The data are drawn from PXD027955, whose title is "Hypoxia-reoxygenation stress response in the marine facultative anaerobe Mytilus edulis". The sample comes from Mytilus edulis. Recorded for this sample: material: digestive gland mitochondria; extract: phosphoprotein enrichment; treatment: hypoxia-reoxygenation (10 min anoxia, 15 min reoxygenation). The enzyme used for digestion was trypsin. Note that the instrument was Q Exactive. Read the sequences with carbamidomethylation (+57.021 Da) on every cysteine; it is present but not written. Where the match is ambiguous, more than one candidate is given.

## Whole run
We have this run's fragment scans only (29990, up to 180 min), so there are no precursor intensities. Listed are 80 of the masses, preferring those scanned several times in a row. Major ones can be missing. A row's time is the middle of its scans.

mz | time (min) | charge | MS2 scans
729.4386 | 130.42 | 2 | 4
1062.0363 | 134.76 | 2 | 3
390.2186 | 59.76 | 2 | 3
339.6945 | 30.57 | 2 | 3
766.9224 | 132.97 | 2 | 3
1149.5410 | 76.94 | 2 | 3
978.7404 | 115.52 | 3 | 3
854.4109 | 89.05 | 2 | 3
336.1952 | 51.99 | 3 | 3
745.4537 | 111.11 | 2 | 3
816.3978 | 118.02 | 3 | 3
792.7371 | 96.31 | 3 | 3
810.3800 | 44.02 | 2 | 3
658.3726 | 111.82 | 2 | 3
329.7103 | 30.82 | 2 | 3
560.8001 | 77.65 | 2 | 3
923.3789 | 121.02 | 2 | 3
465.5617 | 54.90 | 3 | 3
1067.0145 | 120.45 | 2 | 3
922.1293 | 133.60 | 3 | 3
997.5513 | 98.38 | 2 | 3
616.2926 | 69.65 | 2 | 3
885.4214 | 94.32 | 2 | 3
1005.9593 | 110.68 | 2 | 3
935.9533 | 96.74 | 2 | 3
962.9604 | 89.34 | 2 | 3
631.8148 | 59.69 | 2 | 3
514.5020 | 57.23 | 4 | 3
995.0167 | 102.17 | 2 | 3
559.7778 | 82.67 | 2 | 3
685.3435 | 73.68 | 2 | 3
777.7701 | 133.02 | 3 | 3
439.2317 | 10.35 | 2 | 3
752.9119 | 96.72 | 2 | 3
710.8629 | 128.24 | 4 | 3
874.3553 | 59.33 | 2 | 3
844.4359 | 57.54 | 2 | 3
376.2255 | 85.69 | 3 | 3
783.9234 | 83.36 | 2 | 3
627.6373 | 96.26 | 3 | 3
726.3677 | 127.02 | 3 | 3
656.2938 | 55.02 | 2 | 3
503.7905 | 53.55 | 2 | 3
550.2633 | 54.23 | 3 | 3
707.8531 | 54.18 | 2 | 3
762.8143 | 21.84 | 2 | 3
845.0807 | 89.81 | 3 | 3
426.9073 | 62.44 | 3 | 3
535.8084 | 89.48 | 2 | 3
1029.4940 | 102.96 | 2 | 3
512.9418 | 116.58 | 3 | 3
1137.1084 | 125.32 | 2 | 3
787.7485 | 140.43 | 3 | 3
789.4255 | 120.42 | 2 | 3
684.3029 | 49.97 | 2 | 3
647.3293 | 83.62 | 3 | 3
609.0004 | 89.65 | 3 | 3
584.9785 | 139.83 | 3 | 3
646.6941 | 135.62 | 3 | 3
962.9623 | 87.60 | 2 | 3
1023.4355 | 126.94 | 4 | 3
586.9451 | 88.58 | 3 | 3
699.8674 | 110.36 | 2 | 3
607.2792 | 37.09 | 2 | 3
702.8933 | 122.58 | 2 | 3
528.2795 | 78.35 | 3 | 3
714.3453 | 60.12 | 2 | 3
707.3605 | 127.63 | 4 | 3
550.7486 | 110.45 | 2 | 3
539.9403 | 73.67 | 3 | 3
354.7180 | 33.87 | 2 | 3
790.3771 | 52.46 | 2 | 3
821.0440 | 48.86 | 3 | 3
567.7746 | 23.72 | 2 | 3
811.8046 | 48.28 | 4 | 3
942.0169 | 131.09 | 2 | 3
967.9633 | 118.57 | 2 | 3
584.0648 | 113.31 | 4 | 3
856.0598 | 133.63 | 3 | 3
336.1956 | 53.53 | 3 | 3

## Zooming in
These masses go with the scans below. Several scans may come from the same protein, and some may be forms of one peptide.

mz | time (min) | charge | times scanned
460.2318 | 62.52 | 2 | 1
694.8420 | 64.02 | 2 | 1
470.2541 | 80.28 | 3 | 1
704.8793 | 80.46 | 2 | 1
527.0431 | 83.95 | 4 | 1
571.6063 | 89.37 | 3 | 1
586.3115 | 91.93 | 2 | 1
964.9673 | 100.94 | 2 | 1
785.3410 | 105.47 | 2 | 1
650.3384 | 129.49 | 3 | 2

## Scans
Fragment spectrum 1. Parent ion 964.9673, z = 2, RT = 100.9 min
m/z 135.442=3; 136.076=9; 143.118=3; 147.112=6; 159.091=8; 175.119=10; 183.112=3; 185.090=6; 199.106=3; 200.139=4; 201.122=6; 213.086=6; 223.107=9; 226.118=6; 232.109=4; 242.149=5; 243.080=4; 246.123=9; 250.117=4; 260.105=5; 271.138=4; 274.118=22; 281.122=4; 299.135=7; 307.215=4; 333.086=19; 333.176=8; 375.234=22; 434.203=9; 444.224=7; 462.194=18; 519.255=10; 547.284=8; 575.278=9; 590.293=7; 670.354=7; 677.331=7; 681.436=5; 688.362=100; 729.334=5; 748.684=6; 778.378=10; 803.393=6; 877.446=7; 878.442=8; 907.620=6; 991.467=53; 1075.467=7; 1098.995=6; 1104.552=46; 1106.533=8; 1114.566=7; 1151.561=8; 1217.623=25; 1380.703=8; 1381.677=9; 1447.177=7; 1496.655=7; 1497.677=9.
Leading candidate: SYPSNYLISTDPTDLSR
Estimated confidence: 99%
Alternatives: none
Source protein: Tubby-like protein (MEDL_50632, A0A8S3U7M8)
Fragment annotation: Y immonium 136.076; y1 175.119; int(IS-H2O) 183.112; int(PS) 185.090; int(PT) 199.106; int(IS) 201.122; int(DP) 213.086; a2 223.107; int(PSN-H2O) 281.122; int(PSN) 299.135; y3 375.234; int(YPSN) 462.194; int(PSNYL) 575.278; y6-H2O 670.354; y6 688.362; y7 803.393; y9 991.467; y10 1104.552; y12 1380.703

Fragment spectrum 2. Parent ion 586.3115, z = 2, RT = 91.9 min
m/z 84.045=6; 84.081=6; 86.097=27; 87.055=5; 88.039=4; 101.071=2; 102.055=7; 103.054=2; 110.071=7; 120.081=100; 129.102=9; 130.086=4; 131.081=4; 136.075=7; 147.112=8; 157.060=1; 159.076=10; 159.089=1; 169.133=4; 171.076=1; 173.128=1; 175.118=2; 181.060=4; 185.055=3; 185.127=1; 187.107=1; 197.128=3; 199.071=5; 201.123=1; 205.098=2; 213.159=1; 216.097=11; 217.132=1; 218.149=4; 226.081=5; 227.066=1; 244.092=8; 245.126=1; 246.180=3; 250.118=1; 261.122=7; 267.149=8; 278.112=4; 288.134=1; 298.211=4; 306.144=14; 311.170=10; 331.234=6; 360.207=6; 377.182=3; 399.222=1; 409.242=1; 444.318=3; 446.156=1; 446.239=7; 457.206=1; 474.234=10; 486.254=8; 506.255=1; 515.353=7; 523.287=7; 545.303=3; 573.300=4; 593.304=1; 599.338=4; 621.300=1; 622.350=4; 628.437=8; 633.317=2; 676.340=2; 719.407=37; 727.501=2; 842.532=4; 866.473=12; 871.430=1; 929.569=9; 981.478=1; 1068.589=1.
Leading candidate: TGFFPVNYVK
Estimated confidence: 99%
Alternatives: none
Source protein: SH3GL (MEDL_37061, A0A8S3STT7)
Fragment annotation: K-NH3 immonium 84.081; N immonium 87.055; F immonium 120.081; y1-H2O 129.102; y1-NH3 130.086; a2 131.081; Y immonium 136.075; y1 147.112; b2 159.076; int(PV-CO) 169.133; int(PV) 197.128; int(GF) 205.098; int(FP-CO) 217.132; int(FP) 245.126; y2 246.180; int(NY-CO) 250.118; int(NY) 278.112; b3-H2O 288.134; b3 306.144; int(PVN) 311.170; y6(2+) 360.207; int(VNY) 377.182; y3 409.242; int(PVNY) 474.234; y4-NH3 506.255; y4 523.287; int(PVNYV) 573.300; y5 622.350; y6 719.407; y7 866.473
Another precursor seems to contribute: NESDVIAIIAK/2 at m/z 586.83, with y2 218.149; b2 244.092; y3 331.234; y4 444.318; y5 515.353; y6 628.437; y7 727.501; y8 842.532; y9 929.569

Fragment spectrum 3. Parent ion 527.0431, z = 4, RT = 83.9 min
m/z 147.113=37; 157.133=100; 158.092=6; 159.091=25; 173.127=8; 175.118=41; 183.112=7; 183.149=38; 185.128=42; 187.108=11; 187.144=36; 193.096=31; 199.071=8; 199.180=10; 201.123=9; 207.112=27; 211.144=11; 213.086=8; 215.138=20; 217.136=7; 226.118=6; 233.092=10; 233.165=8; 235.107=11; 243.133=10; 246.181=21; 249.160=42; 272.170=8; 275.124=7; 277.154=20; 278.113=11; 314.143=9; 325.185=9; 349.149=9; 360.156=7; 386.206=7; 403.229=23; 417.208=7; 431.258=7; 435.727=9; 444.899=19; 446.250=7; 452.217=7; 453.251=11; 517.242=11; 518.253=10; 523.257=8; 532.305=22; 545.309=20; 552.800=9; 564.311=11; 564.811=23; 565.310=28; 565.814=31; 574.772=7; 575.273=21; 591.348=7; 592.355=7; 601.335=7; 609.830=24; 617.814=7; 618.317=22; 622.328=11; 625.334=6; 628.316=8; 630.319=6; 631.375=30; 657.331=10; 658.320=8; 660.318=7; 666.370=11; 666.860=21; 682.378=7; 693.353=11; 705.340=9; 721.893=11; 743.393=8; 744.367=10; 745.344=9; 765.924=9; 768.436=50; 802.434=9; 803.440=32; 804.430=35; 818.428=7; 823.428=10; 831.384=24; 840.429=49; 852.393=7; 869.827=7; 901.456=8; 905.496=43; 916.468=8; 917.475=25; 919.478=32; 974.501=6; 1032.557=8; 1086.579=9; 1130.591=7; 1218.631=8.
Leading candidate: ALLYNAQLEAIHHVTGQVK
Estimated confidence: 99%
Alternatives: none
Source protein: Peroxisomal ATPase PEX1 (MEDL_33243, A0A8S3SNT2)
Fragment annotation: y1 147.113; a2 157.133; b2 185.128; y2 246.181; int(NAQ) 314.143; int(YNA) 349.149; int(VTGQ) 386.206; y4 431.258; y8(2+) 453.251; y5 532.305; y10(2+) 545.309; y11(2+) 609.830; y6 631.375; y12(2+) 666.370; y13-NH3(2+) 721.893; y14(2+) 765.924; y7 768.436; y8 905.496

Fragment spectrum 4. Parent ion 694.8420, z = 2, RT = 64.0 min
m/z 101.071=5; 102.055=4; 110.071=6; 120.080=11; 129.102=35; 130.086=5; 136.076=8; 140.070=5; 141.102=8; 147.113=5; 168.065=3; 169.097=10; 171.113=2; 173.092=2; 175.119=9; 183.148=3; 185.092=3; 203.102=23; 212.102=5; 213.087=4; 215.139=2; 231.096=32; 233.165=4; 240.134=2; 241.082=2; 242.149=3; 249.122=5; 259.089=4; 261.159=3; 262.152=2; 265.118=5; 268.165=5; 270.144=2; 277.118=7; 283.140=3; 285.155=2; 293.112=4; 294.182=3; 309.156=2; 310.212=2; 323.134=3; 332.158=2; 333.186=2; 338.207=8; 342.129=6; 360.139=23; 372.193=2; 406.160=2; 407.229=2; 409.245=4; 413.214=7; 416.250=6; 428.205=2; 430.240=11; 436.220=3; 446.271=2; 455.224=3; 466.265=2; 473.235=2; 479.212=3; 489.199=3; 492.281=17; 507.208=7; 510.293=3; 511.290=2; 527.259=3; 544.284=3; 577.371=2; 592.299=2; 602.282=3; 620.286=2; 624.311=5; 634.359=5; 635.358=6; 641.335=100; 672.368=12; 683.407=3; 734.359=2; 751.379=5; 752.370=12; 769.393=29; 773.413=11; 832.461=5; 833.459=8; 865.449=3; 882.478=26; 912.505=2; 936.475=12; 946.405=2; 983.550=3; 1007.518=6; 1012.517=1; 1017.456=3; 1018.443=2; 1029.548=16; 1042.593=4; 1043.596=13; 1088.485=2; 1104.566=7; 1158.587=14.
Leading candidate: TEEFLQPNPASR
Estimated confidence: 99%
Alternatives: none
Source protein: SH3GL (MEDL_37061, A0A8S3STT7)
Fragment annotation: Q immonium 101.071; E immonium 102.055; F immonium 120.080; int(PA-CO) 141.102; int(PA) 169.097; y1 175.119; a2 203.102; int(PN) 212.102; b2-H2O 213.087; b2 231.096; int(FL-CO) 233.165; int(LQ) 242.149; int(EF-CO) 249.122; int(FL) 261.159; y2 262.152; int(EF) 277.118; int(NPA) 283.140; int(PNP) 309.156; y3 333.186; b3-H2O 342.129; b3 360.139; int(EEF) 406.160; y4-NH3 413.214; y4 430.240; a4 479.212; b4-H2O 489.199; b4 507.208; y5-NH3 527.259; y5 544.284; a5 592.299; b5-H2O 602.282; b5 620.286; y6-NH3 624.311; y6 641.335; y7-H2O 751.379; y7-NH3 752.370; y7 769.393; y8-NH3 865.449; y8 882.478; y9-NH3 1012.517; y9 1029.548; y10 1158.587

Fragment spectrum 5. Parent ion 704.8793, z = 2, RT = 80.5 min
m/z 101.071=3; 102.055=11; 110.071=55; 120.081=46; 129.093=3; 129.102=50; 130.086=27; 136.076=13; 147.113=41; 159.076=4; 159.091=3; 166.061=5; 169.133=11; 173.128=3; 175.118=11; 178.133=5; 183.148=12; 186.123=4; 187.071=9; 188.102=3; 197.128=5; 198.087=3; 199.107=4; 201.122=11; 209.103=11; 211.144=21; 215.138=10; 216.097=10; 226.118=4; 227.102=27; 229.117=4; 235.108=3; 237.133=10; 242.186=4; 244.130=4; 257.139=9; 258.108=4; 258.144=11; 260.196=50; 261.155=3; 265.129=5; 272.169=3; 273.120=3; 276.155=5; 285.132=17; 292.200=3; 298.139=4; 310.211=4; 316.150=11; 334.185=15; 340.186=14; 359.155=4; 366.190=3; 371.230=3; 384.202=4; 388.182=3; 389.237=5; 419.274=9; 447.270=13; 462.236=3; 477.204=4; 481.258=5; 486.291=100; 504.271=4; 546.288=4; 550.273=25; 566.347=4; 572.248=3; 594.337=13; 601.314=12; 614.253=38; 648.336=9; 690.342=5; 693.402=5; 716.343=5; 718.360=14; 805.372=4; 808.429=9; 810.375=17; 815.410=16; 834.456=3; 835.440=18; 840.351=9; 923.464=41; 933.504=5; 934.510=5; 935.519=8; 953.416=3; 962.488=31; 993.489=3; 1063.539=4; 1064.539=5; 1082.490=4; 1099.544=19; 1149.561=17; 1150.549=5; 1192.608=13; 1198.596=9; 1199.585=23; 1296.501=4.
Leading candidate: LPVHFVDDPELK
Estimated confidence: 99%
Alternatives: none
Source protein: Ubiquinone biosynthesis protein COQ4 homolog, mitochondrial (MEDL_19381, A0A8S3R9T7)
Fragment annotation: E immonium 102.055; H immonium 110.071; F immonium 120.081; y1-H2O 129.102; y1-NH3 130.086; y1 147.113; int(PV-CO) 169.133; a2 183.148; int(PV) 197.128; int(PE-CO) 199.107; b2 211.144; int(PE) 227.102; int(VH) 237.133; y2-H2O 242.186; int(HF-CO) 257.139; y2 260.196; int(HF) 285.132; b3-H2O 292.200; b3 310.211; int(PVH) 334.185; int(PEL) 340.186; y3-H2O 371.230; int(VHF) 384.202; y3 389.237; a4 419.274; b4 447.270; b8(2+) 462.236; int(PVHF) 481.258; y4 486.291; y9(2+) 550.273; a5 566.347; b5 594.337; y5 601.314; y11(2+) 648.336; b6 693.402; y6 716.343; b7 808.429; y7 815.410; b8 923.464; y8 962.488; y9 1099.544; b10 1149.561; y10 1198.596

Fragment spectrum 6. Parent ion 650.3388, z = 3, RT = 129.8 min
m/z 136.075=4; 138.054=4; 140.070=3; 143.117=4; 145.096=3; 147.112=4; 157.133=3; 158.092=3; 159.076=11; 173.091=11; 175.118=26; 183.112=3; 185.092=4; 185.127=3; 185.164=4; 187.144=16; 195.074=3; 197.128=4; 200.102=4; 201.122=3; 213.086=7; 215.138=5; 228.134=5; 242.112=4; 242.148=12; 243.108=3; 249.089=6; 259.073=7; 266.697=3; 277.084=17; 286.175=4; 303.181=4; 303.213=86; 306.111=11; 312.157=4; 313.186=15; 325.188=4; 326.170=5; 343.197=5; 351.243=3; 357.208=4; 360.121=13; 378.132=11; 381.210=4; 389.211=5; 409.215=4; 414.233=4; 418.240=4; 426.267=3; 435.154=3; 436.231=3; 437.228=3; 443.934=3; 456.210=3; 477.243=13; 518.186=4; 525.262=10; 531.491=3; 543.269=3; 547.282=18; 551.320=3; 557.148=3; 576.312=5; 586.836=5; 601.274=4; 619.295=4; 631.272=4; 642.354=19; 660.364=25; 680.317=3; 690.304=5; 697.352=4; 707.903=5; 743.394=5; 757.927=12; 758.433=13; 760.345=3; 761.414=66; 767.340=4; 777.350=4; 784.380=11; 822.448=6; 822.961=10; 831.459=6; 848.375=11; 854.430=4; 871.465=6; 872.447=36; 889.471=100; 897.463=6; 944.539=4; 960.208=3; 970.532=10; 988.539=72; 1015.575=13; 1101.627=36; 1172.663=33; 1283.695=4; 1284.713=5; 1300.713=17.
Leading candidate: SAM(ox)ETLQALVQTLEDKR
Estimated confidence: 99%
Alternatives: none
Source protein: SH3GL (MEDL_37061, A0A8S3STT7)
Fragment annotation: int(AL-CO) 157.133; y1-NH3 158.092; b2 159.076; y1 175.118; int(AL) 185.127; int(TL-CO) 187.144; int(TL-H2O) 197.128; int(QA) 200.102; int(TL) 215.138; int(VQ) 228.134; b3-CH4SO 242.112; int(LQ) 242.148; int(M(ox)E-CO) 249.089; int(M(ox)E-H2O) 259.073; int(M(ox)E) 277.084; y2 303.213; b3 306.111; int(LQA) 313.186; int(TLQ-H2O) 325.188; int(TLQ) 343.197; int(M(ox)ET-H2O) 360.121; int(M(ox)ET) 378.132; y6(2+) 381.210; int(TLQA) 414.233; y3 418.240; int(LQAL) 426.267; b4 435.154; y7-H2O(2+) 436.231; b5-H2O 518.186; y4 547.282; y9(2+) 551.320; y10(2+) 586.836; b6-H2O 631.272; y5-H2O 642.354; y5 660.364; y6-H2O 743.394; y13(2+) 757.927; y13(2+) iso1 758.433; y6 761.414; b7 777.350; b8-CH4SO 784.380; y14(2+) 822.448; b8 848.375; y7-H2O 871.465; y7-NH3 872.447; y7 889.471; b9-CH4SO 897.463; y8-H2O 970.532; y8 988.539; y9 1101.627; y10 1172.663; y11-NH3 1283.695; y11 1300.713

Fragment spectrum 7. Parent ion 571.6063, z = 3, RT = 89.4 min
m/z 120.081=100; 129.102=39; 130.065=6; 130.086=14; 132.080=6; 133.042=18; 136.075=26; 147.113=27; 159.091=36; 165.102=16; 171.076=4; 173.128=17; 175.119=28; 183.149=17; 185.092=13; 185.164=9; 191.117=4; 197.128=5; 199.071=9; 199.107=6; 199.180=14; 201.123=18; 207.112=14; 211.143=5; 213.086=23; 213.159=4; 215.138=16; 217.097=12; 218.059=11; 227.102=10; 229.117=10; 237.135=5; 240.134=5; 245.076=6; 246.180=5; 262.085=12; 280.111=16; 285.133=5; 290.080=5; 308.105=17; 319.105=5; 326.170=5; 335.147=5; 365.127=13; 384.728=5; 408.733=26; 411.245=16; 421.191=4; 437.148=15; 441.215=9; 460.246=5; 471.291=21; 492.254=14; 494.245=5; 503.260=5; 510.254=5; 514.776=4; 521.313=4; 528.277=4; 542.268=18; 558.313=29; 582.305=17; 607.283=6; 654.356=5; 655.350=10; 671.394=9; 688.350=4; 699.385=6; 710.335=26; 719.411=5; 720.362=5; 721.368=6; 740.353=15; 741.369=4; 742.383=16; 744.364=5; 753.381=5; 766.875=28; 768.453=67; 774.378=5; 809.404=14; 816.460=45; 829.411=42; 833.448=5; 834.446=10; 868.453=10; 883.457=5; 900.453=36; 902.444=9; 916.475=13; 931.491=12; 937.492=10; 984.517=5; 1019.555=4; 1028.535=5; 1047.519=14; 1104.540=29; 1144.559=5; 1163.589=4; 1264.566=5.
Leading candidate: FSLTCGFASSLTHER
Estimated confidence: 99%
Alternatives: none
Source protein: Uncharacterized protein (MEDL_18909, A0A8S3R6W1)
Fragment annotation: F immonium 120.081; C(cam) immonium 133.042; y1 175.119; a2 207.112; b2-H2O 217.097; int(TCG) 319.105; int(CGF) 365.127; y3 441.215; y4 542.268; y5 655.350; y6 742.383; y7 829.411; y8 900.453; y9 1047.519; y10 1104.540; y11 1264.566

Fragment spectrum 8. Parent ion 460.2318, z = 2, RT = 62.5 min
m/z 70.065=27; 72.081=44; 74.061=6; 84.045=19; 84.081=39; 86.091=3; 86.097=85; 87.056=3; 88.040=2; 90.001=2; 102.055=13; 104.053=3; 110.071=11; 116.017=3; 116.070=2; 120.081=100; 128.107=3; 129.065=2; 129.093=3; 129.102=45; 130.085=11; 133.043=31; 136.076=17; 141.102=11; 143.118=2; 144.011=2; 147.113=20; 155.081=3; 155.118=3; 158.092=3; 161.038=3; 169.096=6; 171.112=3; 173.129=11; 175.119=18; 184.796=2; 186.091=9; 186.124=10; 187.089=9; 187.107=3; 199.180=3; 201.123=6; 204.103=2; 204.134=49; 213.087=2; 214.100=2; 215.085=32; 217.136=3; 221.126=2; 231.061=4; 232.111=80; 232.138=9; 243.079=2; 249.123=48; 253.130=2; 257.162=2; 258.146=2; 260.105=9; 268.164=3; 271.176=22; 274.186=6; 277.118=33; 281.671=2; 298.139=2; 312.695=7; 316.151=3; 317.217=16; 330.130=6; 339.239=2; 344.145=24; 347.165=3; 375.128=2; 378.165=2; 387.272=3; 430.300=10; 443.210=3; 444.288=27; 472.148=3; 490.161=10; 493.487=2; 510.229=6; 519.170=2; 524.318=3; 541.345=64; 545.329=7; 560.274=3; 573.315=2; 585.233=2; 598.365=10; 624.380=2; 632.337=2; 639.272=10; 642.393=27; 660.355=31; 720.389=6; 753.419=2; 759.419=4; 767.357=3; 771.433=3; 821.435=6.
Leading candidate: CVDDLIGK
Estimated confidence: 99%
Alternatives: none
Source protein: SH3GL (MEDL_37061, A0A8S3STT7)
Fragment annotation: V immonium 72.081; K-NH3 immonium 84.081; L/I immonium 86.097; D immonium 88.040; y1-H2O 129.102; y1-NH3 130.085; a1 133.043; y1 147.113; y2-H2O 186.124; y2-NH3 187.107; y2 204.134; a2 232.111; b2 260.105; y3 317.217; int(VDD) 330.130; int(DDL) 344.145; b3 375.128; y4 430.300; int(VDDL) 443.210; b4-H2O 472.148; b4 490.161; y5 545.329; b5-H2O 585.233; y6 660.355; y7 759.419

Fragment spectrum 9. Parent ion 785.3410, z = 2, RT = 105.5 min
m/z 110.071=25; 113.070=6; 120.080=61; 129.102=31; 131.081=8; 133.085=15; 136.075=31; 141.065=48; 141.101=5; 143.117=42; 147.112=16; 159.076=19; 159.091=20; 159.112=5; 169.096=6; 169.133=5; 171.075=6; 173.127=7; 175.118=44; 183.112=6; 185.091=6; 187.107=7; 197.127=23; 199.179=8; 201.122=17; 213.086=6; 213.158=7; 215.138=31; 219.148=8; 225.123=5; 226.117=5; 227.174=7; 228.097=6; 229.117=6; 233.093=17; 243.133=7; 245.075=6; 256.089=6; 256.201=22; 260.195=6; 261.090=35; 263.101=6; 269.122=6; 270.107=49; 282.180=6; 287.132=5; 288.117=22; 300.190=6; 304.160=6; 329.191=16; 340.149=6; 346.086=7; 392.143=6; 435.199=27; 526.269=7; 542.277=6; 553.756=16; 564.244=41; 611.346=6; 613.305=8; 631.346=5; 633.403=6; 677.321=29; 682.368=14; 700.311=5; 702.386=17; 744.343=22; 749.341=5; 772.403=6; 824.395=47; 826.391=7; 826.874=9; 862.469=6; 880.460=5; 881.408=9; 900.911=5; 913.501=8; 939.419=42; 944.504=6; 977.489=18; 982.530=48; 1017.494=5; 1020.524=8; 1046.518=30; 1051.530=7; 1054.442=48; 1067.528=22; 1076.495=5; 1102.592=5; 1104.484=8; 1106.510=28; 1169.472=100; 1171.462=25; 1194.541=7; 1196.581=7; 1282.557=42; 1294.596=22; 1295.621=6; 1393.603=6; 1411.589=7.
Leading candidate: GTELDDDFIEMER
Estimated confidence: 99%
Alternatives: none
Source protein: SH3GL (MEDL_37061, A0A8S3STT7)
Fragment annotation: F immonium 120.080; a2 131.081; b2-H2O 141.065; b2 159.076; y1 175.118; int(LD-CO) 201.122; int(EL-CO) 215.138; int(EL-H2O) 225.123; int(LD) 229.117; int(EM-CO) 233.093; int(EL) 243.133; int(EM) 261.090; int(DF) 263.101; b3-H2O 270.107; y2-NH3 287.132; b3 288.117; y2 304.160; int(DDD) 346.086; y3 435.199; y4 564.244; y5 677.321; y6 824.395; y7 939.419; y8 1054.442; y9 1169.472; y10 1282.557; y11 1411.589

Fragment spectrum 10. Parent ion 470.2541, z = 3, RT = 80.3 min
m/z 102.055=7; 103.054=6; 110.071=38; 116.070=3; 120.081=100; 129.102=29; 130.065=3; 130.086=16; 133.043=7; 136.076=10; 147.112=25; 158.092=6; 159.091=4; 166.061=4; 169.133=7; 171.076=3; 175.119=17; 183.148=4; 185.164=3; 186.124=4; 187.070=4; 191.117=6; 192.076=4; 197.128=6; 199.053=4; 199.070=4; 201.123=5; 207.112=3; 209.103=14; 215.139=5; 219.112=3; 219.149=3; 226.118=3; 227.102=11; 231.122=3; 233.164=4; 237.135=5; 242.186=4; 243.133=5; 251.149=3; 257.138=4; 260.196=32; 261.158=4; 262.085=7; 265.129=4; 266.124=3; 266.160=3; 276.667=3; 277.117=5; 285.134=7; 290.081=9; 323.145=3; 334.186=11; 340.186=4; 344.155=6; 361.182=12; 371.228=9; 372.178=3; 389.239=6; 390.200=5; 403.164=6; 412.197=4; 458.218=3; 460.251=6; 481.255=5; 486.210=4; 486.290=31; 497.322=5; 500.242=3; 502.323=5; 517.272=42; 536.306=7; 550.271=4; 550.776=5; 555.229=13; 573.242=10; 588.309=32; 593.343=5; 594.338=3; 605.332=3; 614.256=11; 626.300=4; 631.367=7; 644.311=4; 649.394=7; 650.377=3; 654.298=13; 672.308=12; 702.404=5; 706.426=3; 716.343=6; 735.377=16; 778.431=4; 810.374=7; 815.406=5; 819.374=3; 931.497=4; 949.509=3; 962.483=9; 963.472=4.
The same neutral mass as scan 5, in a different charge state and at about the same time. Shared peaks include that scan's y1, y2, y3, y4, y6, y7, y8 and y9(2+).
Leading candidate: LPVHFVDDPELK
Estimated confidence: 99%
Alternatives: none
Source protein: Ubiquinone biosynthesis protein COQ4 homolog, mitochondrial (MEDL_19381, A0A8S3R9T7)
Fragment annotation: E immonium 102.055; H immonium 110.071; F immonium 120.081; y1-H2O 129.102; y1-NH3 130.086; y1 147.112; a2 183.148; y2-H2O 242.186; y2 260.196; int(PVH) 334.186; int(PEL) 340.186; y3-H2O 371.228; y3 389.239; int(PVHF) 481.255; y4 486.290; y9(2+) 550.271; y9(2+) iso1 550.776; b5 594.338; y6 716.343; y7 815.406; y8 962.483

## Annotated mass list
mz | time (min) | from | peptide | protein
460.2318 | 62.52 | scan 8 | CVDDLIGK | SH3GL (A0A8S3STT7)
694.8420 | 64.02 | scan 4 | TEEFLQPNPASR | SH3GL (A0A8S3STT7)
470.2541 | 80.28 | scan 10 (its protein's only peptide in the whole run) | LPVHFVDDPELK | Ubiquinone biosynthesis protein COQ4 homolog, mitochondrial (A0A8S3R9T7) (rests on one peptide)
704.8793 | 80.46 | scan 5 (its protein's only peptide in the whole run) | LPVHFVDDPELK | Ubiquinone biosynthesis protein COQ4 homolog, mitochondrial (A0A8S3R9T7) (rests on one peptide)
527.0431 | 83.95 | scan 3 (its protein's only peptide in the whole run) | ALLYNAQLEAIHHVTGQVK | Peroxisomal ATPase PEX1 (A0A8S3SNT2) (rests on one peptide)
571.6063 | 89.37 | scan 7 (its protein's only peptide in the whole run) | FSLTCGFASSLTHER | Uncharacterized protein (A0A8S3R6W1) (rests on one peptide)
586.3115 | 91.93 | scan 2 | TGFFPVNYVK | SH3GL (A0A8S3STT7)
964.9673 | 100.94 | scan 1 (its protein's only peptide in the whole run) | SYPSNYLISTDPTDLSR | Tubby-like protein (A0A8S3U7M8) (rests on one peptide)
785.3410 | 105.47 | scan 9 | GTELDDDFIEMER | SH3GL (A0A8S3STT7)
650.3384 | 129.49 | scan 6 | SAM(ox)ETLQALVQTLEDKR | SH3GL (A0A8S3STT7)

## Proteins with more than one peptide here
- Scans 2, 4, 6, 8 and 9: 5 peptides of SH3GL (MEDL_37061, A0A8S3STT7). These scans cover residues 26-38, 46-65, 238-254 and 355-364 of its 371 residues.